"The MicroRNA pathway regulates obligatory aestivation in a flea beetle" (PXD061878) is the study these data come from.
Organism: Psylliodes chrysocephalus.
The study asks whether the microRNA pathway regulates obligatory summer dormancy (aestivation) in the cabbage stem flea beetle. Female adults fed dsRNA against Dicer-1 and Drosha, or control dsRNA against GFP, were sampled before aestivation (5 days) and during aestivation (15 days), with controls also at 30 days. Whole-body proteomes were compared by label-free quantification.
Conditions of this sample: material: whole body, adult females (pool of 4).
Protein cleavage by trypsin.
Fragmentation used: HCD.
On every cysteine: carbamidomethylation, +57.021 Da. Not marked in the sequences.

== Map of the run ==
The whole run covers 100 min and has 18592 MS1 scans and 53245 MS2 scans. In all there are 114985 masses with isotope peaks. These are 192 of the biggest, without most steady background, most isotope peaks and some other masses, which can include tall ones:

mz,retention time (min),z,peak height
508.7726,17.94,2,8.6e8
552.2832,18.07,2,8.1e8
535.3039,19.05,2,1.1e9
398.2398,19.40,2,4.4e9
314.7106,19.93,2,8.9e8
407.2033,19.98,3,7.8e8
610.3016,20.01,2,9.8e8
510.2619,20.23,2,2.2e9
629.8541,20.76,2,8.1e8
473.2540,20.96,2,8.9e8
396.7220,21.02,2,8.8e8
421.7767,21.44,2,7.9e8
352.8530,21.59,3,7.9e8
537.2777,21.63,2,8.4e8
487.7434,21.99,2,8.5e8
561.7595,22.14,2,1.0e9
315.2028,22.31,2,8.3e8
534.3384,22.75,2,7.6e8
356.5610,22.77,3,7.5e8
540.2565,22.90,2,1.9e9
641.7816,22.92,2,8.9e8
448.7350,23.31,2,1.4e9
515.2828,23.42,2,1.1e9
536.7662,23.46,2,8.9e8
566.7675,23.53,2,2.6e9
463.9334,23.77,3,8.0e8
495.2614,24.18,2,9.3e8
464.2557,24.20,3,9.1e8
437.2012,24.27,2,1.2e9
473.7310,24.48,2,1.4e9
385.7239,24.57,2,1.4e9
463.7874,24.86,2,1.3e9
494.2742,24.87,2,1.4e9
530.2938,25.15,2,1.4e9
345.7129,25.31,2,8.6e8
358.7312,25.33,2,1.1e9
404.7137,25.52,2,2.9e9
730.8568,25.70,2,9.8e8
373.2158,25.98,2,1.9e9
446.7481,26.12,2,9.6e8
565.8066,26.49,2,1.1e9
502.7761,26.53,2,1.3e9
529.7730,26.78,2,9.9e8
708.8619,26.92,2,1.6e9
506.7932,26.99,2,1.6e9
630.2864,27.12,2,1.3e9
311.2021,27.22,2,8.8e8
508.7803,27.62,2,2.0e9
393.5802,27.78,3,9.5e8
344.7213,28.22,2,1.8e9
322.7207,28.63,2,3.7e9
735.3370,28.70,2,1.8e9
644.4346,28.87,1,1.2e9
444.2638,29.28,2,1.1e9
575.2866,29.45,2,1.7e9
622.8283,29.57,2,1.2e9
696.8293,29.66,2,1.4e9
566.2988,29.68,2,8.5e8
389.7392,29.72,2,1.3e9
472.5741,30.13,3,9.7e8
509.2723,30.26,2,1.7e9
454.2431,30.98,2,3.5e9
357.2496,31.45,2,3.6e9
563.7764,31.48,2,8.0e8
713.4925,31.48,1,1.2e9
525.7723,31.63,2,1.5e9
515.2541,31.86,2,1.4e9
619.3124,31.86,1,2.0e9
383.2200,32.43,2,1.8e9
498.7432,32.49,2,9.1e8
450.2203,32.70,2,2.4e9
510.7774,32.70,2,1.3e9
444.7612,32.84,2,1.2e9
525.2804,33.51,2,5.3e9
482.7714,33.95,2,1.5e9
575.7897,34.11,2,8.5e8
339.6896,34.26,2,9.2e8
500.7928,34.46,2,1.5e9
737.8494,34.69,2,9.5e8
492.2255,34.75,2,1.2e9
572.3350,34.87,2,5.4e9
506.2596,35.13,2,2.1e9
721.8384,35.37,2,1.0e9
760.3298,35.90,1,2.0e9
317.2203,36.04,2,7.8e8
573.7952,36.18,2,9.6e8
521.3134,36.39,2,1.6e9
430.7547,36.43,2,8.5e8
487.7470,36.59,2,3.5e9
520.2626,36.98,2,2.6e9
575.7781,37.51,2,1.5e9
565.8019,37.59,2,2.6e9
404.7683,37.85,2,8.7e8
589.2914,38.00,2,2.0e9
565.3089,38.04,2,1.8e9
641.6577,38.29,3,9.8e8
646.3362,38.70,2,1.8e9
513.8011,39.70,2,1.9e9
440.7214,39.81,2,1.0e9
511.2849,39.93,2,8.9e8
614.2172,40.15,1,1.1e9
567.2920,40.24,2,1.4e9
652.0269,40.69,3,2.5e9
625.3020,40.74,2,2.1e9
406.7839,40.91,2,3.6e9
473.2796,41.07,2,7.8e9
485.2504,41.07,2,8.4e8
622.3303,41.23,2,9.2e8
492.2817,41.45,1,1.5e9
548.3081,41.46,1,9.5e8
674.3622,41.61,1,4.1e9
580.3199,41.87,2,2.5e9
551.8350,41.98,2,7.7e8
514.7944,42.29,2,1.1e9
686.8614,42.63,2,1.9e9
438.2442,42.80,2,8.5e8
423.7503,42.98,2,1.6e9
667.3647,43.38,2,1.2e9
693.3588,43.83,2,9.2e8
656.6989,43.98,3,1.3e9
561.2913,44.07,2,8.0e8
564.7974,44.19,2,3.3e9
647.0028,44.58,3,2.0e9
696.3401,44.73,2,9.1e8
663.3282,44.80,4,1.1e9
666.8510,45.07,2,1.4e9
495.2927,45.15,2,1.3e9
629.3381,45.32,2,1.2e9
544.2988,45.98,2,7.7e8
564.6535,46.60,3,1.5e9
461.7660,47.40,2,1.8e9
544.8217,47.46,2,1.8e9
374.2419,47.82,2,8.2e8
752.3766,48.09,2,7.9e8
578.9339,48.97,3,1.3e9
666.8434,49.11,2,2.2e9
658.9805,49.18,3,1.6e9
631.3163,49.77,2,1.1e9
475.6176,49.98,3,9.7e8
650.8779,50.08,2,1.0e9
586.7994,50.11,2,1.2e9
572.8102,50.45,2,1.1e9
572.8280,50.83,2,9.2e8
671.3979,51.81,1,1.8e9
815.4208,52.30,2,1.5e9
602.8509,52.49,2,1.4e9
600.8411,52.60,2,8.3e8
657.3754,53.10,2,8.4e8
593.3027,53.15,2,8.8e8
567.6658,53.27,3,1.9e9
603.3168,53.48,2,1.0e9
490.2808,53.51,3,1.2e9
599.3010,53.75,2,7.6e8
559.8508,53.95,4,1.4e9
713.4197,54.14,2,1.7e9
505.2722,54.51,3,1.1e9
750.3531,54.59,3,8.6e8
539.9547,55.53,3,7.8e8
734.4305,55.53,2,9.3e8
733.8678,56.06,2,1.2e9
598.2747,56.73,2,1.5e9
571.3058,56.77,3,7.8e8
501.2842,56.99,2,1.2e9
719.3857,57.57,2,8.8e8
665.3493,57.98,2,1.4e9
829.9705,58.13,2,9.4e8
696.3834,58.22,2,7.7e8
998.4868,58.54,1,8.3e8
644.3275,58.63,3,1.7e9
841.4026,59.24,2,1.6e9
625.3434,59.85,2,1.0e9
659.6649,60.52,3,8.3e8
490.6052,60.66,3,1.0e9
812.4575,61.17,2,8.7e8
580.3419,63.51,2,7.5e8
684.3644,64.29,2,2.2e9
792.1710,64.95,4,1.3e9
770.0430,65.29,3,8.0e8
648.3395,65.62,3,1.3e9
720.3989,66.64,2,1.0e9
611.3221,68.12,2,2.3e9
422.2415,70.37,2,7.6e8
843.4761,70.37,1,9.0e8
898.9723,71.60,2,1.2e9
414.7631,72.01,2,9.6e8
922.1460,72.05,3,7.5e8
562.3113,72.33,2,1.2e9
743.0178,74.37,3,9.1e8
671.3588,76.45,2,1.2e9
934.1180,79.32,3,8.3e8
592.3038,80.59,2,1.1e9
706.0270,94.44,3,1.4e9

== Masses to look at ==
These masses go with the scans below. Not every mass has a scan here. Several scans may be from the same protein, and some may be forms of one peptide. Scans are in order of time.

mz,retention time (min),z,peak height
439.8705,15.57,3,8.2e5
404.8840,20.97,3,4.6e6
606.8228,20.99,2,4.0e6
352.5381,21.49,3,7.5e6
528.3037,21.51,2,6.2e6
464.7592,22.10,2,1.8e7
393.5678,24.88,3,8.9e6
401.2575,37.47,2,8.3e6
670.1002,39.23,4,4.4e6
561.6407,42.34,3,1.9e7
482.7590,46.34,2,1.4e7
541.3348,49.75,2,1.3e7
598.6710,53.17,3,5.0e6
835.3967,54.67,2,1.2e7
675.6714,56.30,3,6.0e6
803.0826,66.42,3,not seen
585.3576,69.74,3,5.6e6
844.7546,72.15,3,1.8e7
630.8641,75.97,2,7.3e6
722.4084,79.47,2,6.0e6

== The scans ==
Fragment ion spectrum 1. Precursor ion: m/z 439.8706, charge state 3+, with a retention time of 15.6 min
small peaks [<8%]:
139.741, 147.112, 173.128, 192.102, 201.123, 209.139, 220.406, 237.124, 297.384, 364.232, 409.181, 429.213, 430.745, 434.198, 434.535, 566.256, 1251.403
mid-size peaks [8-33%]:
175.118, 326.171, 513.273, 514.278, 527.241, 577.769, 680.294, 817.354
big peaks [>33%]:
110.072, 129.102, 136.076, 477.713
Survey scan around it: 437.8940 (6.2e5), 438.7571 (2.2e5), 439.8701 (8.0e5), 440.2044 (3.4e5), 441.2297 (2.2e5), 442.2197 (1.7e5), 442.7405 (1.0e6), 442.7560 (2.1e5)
Potential peptides: {"YTVHHNDFER": "99%"}
Source protein: Uncharacterized protein (PSYICH_LOCUS8736, A0A9P0GG16)
Peak identities:
mz,ion
175.118,y1
566.256,y4
680.294,y5
817.354,y6
409.181,y6²⁺
477.713,y7²⁺
527.241,y8²⁺
577.769,y9²⁺
237.124,a2
173.128,int TV-CO
201.123,int TV
110.072,immonium H
136.076,immonium Y

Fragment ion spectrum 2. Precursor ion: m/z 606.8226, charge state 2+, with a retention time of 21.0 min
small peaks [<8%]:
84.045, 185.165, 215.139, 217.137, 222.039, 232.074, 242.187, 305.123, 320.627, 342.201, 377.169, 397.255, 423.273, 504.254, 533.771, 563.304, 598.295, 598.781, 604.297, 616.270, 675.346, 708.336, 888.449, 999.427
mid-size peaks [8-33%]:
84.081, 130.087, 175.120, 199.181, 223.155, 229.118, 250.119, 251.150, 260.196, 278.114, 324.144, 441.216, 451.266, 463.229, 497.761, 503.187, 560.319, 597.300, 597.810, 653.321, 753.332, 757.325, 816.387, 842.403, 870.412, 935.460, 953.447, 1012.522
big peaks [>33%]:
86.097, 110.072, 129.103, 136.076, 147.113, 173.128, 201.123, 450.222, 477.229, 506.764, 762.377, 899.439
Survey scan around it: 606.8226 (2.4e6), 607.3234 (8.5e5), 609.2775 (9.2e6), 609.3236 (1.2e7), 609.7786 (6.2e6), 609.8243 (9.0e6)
Potential peptides: {"SLLHSDYHIK": "99%"}
Source protein: Uncharacterized protein (PSYICH_LOCUS217, A0A9P0CJ03)
Peak identities:
mz,ion
147.113,y1
260.196,y2
397.255,y3
560.319,y4
675.346,y5
762.377,y6
899.439,y7
450.222,y7²⁺
1012.522,y8
506.764,y8²⁺
563.304,y9²⁺
201.123,b2
451.266,b4
653.321,b6
816.387,b7
953.447,b8
477.229,b8²⁺
533.771,b9²⁺
129.103,y1-H2O
130.087,y1-NH3
242.187,y2-H2O
441.216,y7-H2O²⁺
497.761,y8-H2O²⁺
173.128,a2
423.273,a4
223.155,int LH-CO
251.150,int LH
503.187,int HSDY
84.081,immonium K-NH3
86.097,immonium L/I
110.072,immonium H
136.076,immonium Y

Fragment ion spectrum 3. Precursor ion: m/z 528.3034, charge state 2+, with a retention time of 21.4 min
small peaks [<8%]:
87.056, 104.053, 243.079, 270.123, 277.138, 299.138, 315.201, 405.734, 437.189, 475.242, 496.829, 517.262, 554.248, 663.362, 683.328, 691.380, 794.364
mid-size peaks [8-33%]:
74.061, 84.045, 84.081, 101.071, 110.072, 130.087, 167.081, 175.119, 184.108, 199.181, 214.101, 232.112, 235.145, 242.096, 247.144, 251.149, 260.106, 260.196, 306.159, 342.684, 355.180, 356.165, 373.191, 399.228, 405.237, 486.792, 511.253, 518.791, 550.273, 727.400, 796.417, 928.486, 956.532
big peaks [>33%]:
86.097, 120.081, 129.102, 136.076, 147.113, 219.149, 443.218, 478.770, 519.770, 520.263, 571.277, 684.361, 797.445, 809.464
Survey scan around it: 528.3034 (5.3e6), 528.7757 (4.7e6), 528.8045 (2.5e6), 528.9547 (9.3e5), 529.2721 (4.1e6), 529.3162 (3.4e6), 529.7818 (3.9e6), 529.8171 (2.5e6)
Potential peptides: {"VFGNQHILK": "99%"}
Source protein: Uncharacterized protein (PSYICH_LOCUS217, A0A9P0CJ03)
Peak identities:
mz,ion
147.113,y1
260.196,y2
809.464,y7
405.237,y7²⁺
956.532,y8
478.770,y8²⁺
247.144,b2
683.328,b6
796.417,b7
129.102,y1-H2O
130.087,y1-NH3
219.149,a2
437.189,int GNQH
84.045,immonium Q-NH3
84.081,immonium K-NH3
86.097,immonium L/I
87.056,immonium N
101.071,immonium Q
110.072,immonium H
120.081,immonium F
Probable co-eluting peptide: QMLLQHMR/2 at m/z 528.78, with y1 175.119, b2 260.106, y2 306.159, b3 373.191, y3 443.218, y4 571.277, y5 684.361, y6 797.445, y7 928.486

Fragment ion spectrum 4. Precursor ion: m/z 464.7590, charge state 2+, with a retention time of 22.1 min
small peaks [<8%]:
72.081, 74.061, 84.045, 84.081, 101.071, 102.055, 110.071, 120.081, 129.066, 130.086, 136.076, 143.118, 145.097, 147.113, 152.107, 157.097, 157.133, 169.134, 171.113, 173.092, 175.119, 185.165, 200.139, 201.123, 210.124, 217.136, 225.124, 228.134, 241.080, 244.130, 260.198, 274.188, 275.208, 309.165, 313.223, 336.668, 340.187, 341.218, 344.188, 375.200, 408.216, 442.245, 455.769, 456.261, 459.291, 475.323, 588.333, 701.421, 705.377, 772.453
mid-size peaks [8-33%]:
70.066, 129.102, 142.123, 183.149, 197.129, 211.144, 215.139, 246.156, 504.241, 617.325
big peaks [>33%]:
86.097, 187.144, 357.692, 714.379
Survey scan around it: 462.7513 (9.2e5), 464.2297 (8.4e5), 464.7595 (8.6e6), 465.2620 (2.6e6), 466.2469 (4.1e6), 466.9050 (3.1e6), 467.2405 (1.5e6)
Potential peptides: {"IPTIEEAR": "95%"}
Source protein: TOG domain-containing protein (PSYICH_LOCUS273, A0A9P0CDB2)
Peak identities:
mz,ion
175.119,y1
246.156,y2
375.200,y3
504.241,y4
617.325,y5
309.165,y5²⁺
408.216,y7²⁺
211.144,b2
183.149,a2
70.066,immonium P
74.061,immonium T
84.045,immonium E-H2O
86.097,immonium L/I
102.055,immonium E

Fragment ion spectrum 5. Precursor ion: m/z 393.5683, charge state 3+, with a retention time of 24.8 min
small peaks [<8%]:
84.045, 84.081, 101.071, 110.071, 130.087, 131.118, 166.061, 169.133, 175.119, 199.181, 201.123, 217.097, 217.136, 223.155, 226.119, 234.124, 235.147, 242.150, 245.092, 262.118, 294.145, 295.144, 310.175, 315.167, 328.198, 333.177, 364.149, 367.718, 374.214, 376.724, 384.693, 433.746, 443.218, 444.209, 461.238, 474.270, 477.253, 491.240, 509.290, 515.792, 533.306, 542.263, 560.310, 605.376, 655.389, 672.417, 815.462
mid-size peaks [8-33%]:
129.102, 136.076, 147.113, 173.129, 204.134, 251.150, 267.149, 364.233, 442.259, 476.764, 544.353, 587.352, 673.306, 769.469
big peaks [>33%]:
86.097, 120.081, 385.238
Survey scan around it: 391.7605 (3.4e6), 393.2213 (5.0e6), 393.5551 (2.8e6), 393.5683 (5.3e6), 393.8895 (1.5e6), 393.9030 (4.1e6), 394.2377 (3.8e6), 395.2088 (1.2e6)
Potential peptides: {"IIHIQIQEGK": "99%"}
Source protein: Uncharacterized protein (PSYICH_LOCUS8736, A0A9P0GG16)
Peak identities:
mz,ion
147.113,y1
204.134,y2
333.177,y3
461.238,y4
815.462,y7
476.764,y8²⁺
533.306,y9²⁺
364.233,b3
605.376,b5
129.102,y1-H2O
130.087,y1-NH3
315.167,y3-H2O
444.209,y4-NH3
199.181,a2
84.045,immonium E-H2O
84.081,immonium K-NH3
86.097,immonium L/I
101.071,immonium Q
110.071,immonium H

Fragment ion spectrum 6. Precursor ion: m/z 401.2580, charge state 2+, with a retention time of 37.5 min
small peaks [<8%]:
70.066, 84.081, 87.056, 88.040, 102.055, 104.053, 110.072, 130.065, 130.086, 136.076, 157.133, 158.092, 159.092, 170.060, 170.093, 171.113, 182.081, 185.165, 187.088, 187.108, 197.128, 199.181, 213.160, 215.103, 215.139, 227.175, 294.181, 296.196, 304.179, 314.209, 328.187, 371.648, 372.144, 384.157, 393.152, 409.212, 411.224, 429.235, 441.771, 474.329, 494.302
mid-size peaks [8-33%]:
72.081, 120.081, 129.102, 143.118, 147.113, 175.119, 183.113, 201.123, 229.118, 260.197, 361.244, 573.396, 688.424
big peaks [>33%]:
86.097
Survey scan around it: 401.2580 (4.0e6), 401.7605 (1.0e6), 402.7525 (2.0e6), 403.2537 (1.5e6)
Potential peptides: {"LDVITLK": "99%"}
Source protein: Uncharacterized protein (PSYICH_LOCUS8736, A0A9P0GG16)
Peak identities:
mz,ion
147.113,y1
260.197,y2
361.244,y3
474.329,y4
573.396,y5
688.424,y6
229.118,b2
328.187,b3
129.102,y1-H2O
130.086,y1-NH3
201.123,a2
185.165,int VI-CO
187.108,int DV-CO
197.128,int IT-H2O
213.160,int VI
215.103,int DV
215.139,int IT
296.196,int VIT-H2O
314.209,int VIT
429.235,int DVIT
72.081,immonium V
84.081,immonium K-NH3
86.097,immonium L/I
88.040,immonium D

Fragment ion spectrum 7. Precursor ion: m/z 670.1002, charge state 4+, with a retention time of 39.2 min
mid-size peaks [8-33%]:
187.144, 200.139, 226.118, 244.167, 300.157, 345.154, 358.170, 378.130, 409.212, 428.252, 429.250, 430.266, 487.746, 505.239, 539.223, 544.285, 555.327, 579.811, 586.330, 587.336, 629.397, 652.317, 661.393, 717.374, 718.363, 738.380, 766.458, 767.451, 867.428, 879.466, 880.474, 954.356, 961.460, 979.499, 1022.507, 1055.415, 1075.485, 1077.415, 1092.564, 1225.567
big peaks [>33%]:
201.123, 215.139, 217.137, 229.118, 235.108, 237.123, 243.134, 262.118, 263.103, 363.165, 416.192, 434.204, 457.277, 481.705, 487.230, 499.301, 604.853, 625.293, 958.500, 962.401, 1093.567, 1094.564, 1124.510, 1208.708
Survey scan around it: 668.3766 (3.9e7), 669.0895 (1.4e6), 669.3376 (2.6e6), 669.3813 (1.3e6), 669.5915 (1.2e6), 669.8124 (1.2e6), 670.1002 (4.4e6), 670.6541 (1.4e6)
Potential peptides: no peptide assigned

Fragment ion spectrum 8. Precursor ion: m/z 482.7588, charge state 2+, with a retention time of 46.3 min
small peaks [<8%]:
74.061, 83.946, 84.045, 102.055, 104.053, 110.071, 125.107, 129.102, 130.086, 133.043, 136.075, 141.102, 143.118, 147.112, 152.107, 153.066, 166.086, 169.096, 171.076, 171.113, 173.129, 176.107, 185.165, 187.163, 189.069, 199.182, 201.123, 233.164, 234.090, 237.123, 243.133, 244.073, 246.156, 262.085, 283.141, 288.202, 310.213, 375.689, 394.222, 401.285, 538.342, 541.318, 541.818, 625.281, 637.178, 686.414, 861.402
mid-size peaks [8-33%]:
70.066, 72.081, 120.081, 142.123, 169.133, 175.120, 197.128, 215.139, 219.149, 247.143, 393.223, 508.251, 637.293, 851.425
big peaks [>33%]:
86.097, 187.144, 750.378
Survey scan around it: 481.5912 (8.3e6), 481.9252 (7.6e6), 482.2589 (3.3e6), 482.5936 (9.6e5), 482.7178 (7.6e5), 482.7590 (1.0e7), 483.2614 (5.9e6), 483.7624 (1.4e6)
Potential peptides: {"LTLEDFAR": "99%"}
Source protein: Uncharacterized protein (PSYICH_LOCUS8736, A0A9P0GG16)
Peak identities:
mz,ion
175.120,y1
246.156,y2
393.223,y3
508.251,y4
637.293,y5
750.378,y6
375.689,y6²⁺
851.425,y7
215.139,b2
197.128,b2-H2O
310.213,b3-H2O
187.144,a2
243.133,int LE
74.061,immonium T
84.045,immonium E-H2O
86.097,immonium L/I
102.055,immonium E
120.081,immonium F

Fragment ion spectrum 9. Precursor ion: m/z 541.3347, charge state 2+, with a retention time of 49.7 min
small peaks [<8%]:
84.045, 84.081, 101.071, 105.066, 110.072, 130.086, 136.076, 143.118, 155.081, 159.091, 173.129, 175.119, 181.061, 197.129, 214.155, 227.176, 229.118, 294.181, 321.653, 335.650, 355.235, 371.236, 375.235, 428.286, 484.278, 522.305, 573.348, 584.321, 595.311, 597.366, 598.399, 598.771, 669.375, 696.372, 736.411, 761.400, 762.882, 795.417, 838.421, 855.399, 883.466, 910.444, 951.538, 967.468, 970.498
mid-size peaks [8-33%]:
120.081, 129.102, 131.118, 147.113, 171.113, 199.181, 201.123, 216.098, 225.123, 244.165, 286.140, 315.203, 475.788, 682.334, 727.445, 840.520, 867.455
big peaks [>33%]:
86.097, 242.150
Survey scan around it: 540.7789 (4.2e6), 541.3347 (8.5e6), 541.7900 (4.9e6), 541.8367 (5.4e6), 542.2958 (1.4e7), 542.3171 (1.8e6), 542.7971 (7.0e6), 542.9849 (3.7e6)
Potential peptides: {"LQLEGILAPK": "99%"}
Source protein: Inner dynein arm light chain, axonemal (PSYICH_LOCUS10279, A0A9P0CX35)
Peak identities:
mz,ion
147.113,y1
244.165,y2
315.203,y3
428.286,y4
598.399,y6
727.445,y7
840.520,y8
242.150,b2
355.235,b3
484.278,b4
129.102,y1-H2O
130.086,y1-NH3
475.788,y9-H2O²⁺
225.123,b2-NH3
214.155,a2
143.118,int GI-CO
171.113,int GI
199.181,int IL-CO
227.176,int IL
84.045,immonium E-H2O
84.081,immonium K-NH3
86.097,immonium L/I
101.071,immonium Q

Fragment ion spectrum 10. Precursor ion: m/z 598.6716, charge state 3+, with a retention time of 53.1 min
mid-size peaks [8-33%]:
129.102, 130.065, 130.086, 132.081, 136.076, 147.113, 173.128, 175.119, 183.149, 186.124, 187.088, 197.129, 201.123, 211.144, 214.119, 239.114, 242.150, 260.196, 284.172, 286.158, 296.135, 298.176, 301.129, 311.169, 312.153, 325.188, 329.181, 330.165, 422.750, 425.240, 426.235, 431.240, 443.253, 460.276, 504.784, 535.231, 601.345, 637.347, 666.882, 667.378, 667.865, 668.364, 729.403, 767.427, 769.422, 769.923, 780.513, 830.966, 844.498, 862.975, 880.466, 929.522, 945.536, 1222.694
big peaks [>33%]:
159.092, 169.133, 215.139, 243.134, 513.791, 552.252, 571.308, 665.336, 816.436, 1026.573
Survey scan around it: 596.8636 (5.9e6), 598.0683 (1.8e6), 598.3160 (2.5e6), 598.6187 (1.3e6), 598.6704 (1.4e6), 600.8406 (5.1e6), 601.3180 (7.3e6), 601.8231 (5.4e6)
Potential peptides: {"LESLQPVPLSGAGIFHK as its M+1 isotope": "99%"}
Source protein: Uncharacterized protein (PSYICH_LOCUS8736, A0A9P0GG16)
Peak identities:
mz,ion
147.113,y1
284.172,y2
431.240,y3
601.345,y5
729.403,y7
816.436,y8
929.522,y9
1026.573,y10
513.791,y10²⁺
1222.694,y12
243.134,b2
330.165,b3
443.253,b4
571.308,b5
668.364,b6
767.427,b7
129.102,y1-H2O
130.086,y1-NH3
504.784,y10-H2O²⁺
312.153,b3-H2O
425.240,b4-H2O
215.139,a2
169.133,int PV-CO
173.128,int SL-CO
183.149,int PL-CO
197.129,int PV
201.123,int SL
211.144,int PL
242.150,int LQ
298.176,int PLS
311.169,int SLQ-H2O
325.188,int QPV
329.181,int SLQ
426.235,int SLQP

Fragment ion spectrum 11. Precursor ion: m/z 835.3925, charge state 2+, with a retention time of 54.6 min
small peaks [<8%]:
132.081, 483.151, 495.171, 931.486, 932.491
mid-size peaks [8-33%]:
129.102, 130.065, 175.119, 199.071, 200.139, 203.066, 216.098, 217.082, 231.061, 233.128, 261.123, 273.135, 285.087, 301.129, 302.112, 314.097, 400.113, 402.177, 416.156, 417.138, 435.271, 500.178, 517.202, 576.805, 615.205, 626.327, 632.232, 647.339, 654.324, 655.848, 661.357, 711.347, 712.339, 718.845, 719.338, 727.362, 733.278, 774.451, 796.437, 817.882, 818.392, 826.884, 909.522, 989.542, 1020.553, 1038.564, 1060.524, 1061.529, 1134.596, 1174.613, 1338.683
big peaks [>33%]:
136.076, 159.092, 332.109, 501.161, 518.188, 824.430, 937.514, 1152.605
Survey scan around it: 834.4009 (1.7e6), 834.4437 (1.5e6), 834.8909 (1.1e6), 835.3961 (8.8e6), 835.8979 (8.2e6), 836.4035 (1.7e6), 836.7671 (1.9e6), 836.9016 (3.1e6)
Potential peptides: {"SDEYIELVNSDIDR as its M+2 isotope": "90%"}
Source protein: Uncharacterized protein (PSYICH_LOCUS8736, A0A9P0GG16)
Peak identities:
mz,ion
175.119,y1
719.338,y6
818.392,y7
931.486,y8
1060.524,y9
203.066,b2
332.109,b3
495.171,b4
314.097,b3-H2O
136.076,immonium Y
932.491,y8 13C
1061.529,y9 13C

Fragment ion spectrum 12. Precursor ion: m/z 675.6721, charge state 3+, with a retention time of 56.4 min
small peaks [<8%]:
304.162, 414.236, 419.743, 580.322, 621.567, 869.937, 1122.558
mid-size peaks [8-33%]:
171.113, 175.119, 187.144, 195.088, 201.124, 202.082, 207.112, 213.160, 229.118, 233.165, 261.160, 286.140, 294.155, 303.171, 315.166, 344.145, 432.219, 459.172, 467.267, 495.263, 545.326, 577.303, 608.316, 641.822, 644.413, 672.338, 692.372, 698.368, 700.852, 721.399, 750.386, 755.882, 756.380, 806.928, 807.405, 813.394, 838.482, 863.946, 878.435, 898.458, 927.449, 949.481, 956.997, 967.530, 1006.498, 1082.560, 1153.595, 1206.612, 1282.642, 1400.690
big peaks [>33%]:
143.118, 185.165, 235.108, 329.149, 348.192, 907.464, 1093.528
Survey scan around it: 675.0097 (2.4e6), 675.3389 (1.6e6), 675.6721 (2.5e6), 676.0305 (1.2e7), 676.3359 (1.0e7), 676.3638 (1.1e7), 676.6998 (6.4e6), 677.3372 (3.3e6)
Potential peptides: {"AVDLDDLEADEGHVLTGVR as its M+1 isotope": "99%"}
Source protein: Uncharacterized protein (PSYICH_LOCUS8736, A0A9P0GG16)
Peak identities:
mz,ion
175.119,y1
644.413,y6
838.482,y8
419.743,y8²⁺
967.530,y9
1082.560,y10
1153.595,y11
577.303,y11²⁺
1282.642,y12
641.822,y12²⁺
698.368,y13²⁺
755.882,y14²⁺
813.394,y15²⁺
869.937,y16²⁺
927.449,y17²⁺
171.113,b2
286.140,b3
143.118,a2
294.155,int GHV
344.145,int DLD
459.172,int DLDD
756.380,y14²⁺ 13C

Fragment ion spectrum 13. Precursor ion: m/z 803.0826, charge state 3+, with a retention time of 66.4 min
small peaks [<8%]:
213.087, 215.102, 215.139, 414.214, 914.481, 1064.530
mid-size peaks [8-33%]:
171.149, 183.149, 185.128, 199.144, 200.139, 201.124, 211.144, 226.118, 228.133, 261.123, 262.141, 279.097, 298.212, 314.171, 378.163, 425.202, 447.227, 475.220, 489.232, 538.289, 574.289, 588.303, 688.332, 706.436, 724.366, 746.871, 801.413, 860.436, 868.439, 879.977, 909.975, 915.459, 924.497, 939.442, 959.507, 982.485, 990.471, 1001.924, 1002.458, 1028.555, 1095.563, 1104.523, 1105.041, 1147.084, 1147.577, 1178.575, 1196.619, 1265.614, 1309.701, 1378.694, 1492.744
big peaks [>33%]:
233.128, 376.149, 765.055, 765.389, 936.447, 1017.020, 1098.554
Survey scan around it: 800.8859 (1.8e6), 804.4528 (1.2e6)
Potential peptides: {"IPYDVVNINLSNKPDWLYDK as its M+1 isotope": "99%"}
Source protein: Uncharacterized protein (PSYICH_LOCUS217, A0A9P0CJ03)
Peak identities:
mz,ion
262.141,y2
425.202,y3
538.289,y4
724.366,y5
936.447,y7
1064.530,y8
1178.575,y9
1265.614,y10
1378.694,y11
1492.744,y12
746.871,y12²⁺
860.436,y14²⁺
909.975,y15²⁺
959.507,y16²⁺
1017.020,y17²⁺
1098.554,y18²⁺
1147.084,y19²⁺
765.055,y19³⁺
211.144,b2
489.232,b4
588.303,b5
801.413,b7
1028.555,b9
183.149,a2
314.171,int DVV
376.149,int PYD
378.163,int YDV
475.220,int PYDV
574.289,int PYDVV
688.332,int PYDVVN
765.389,y19³⁺ 13C
1147.577,y19²⁺ 13C

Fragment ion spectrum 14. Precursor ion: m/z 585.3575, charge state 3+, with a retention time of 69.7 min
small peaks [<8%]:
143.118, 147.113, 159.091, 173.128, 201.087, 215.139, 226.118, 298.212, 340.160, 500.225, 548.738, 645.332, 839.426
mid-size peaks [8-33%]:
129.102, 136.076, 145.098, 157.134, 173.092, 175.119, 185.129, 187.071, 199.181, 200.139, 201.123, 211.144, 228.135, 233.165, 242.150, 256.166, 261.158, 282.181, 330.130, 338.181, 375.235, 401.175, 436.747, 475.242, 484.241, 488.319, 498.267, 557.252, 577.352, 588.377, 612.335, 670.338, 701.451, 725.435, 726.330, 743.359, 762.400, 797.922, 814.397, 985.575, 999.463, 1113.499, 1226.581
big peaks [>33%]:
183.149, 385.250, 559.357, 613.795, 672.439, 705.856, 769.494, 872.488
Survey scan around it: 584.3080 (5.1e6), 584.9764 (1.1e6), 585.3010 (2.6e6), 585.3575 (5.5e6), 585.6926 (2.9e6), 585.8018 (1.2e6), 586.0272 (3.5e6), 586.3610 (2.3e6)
Potential peptides: {"FIKPSLADLPLAISIR": "99%"}
Source protein: TOG domain-containing protein (PSYICH_LOCUS273, A0A9P0CDB2)
Peak identities:
mz,ion
175.119,y1
375.235,y3
488.319,y4
559.357,y5
672.439,y6
769.494,y7
385.250,y7²⁺
261.158,b2
872.488,b8
436.747,b8²⁺
985.575,b9
233.165,a2
282.181,int PLA
298.212,int LAI
484.241,int PSLAD

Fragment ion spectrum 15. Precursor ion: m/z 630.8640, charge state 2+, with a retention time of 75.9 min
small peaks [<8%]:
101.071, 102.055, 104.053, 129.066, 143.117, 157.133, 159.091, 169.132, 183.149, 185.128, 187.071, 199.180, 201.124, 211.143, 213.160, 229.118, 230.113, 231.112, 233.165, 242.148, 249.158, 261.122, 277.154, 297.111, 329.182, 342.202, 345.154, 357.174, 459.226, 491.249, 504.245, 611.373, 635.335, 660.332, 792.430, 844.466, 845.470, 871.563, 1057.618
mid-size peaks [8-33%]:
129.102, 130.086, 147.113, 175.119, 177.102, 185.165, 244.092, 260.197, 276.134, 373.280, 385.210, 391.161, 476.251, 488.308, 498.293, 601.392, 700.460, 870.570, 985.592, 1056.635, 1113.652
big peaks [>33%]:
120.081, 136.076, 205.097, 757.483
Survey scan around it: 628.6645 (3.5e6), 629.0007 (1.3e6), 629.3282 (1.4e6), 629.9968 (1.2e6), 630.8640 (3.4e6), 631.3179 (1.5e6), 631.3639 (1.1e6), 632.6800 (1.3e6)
Potential peptides: {"FGADLGVLDIIK": "99%"}
Source protein: Uncharacterized protein (PSYICH_LOCUS8736, A0A9P0GG16)
Peak identities:
mz,ion
147.113,y1
260.197,y2
373.280,y3
488.308,y4
601.392,y5
700.460,y6
757.483,y7
870.570,y8
985.592,y9
1056.635,y10
1113.652,y11
205.097,b2
276.134,b3
391.161,b4
504.245,b5
660.332,b7
129.102,y1-H2O
130.086,y1-NH3
177.102,a2
476.251,a5
101.071,int GA-CO
129.066,int GA
185.165,int VL-CO
187.071,int AD
201.124,int DL-CO
213.160,int VL
229.118,int DL
244.092,int GAD
342.202,int LDI
357.174,int GADL
385.210,int DLGV
120.081,immonium F

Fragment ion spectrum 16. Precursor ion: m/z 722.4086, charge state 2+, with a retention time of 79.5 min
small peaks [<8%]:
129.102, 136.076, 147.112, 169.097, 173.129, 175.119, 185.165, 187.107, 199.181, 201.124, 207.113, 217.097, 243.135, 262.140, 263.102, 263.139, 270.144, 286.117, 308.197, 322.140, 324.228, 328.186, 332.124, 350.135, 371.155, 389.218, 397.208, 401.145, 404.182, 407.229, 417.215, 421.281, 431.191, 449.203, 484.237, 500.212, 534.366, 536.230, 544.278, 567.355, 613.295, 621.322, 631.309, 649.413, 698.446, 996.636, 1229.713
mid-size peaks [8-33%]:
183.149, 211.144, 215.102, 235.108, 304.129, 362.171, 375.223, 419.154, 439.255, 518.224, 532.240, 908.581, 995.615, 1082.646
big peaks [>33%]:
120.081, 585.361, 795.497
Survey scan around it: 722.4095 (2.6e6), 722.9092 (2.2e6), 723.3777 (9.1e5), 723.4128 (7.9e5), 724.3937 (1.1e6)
Potential peptides: {"VDFSSIPIPILDK": "99%"}
Source protein: Uncharacterized protein (PSYICH_LOCUS8736, A0A9P0GG16)
Peak identities:
mz,ion
147.112,y1
262.140,y2
375.223,y3
585.361,y5
698.446,y6
795.497,y7
908.581,y8
995.615,y9
1082.646,y10
1229.713,y11
215.102,b2
362.171,b3
449.203,b4
536.230,b5
129.102,y1-H2O
567.355,y5-H2O
431.191,b4-H2O
518.224,b5-H2O
631.309,b6-H2O
187.107,a2
173.129,int SI-CO
183.149,int IP-CO
201.124,int SI
207.113,int FS-CO
211.144,int IP
217.097,int FS-H2O
235.108,int FS
263.102,int DF
304.129,int FSS-H2O
308.197,int PIP
322.140,int FSS
324.228,int IPI
332.124,int DFS-H2O
350.135,int DFS
421.281,int IPIP
439.255,int PILD
534.366,int PIPIL
120.081,immonium F

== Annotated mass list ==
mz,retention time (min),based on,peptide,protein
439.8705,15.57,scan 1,YTVHHNDFER,Uncharacterized protein (A0A9P0GG16)
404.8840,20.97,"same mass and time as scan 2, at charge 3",SLLHSDYHIK,Uncharacterized protein (A0A9P0CJ03)
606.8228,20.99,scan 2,SLLHSDYHIK,Uncharacterized protein (A0A9P0CJ03)
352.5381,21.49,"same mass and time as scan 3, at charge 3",VFGNQHILK,Uncharacterized protein (A0A9P0CJ03)
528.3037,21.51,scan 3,VFGNQHILK,Uncharacterized protein (A0A9P0CJ03)
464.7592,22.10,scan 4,IPTIEEAR,TOG domain-containing protein (A0A9P0CDB2)
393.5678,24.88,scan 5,IIHIQIQEGK,Uncharacterized protein (A0A9P0GG16)
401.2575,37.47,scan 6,LDVITLK,Uncharacterized protein (A0A9P0GG16)
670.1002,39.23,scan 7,unassigned,-
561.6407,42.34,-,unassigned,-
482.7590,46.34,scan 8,LTLEDFAR,Uncharacterized protein (A0A9P0GG16)
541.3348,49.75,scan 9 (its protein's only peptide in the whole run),LQLEGILAPK,"Inner dynein arm light chain, axonemal (A0A9P0CX35) (rests on one peptide)"
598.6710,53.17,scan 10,LESLQPVPLSGAGIFHK as its M+1 isotope,Uncharacterized protein (A0A9P0GG16)
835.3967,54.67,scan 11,SDEYIELVNSDIDR as its M+2 isotope,Uncharacterized protein (A0A9P0GG16)
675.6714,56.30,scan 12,AVDLDDLEADEGHVLTGVR as its M+1 isotope,Uncharacterized protein (A0A9P0GG16)
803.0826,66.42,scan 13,IPYDVVNINLSNKPDWLYDK as its M+1 isotope,Uncharacterized protein (A0A9P0CJ03)
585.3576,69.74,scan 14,FIKPSLADLPLAISIR,TOG domain-containing protein (A0A9P0CDB2)
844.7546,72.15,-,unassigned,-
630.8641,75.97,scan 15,FGADLGVLDIIK,Uncharacterized protein (A0A9P0GG16)
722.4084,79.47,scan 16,VDFSSIPIPILDK,Uncharacterized protein (A0A9P0GG16)

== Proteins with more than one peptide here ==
- Scans 1, 5, 6, 8, 10, 11, 12, 15 and 16: 9 peptides of Uncharacterized protein (PSYICH_LOCUS8736, A0A9P0GG16). These scans cover residues 23-34, 54-66, 75-81, 134-151, 447-456, 498-516, 587-600 and 615-631 of its 665 residues.
- Scans 2, 3 and 13: 3 peptides of Uncharacterized protein (PSYICH_LOCUS217, A0A9P0CJ03). These scans cover residues 40-59, 181-189 and 212-221 of its 240 residues.
- Scans 4 and 14: 2 peptides of TOG domain-containing protein (PSYICH_LOCUS273, A0A9P0CDB2). These scans cover residues 874-889 and 1503-1510 of its 1942 residues.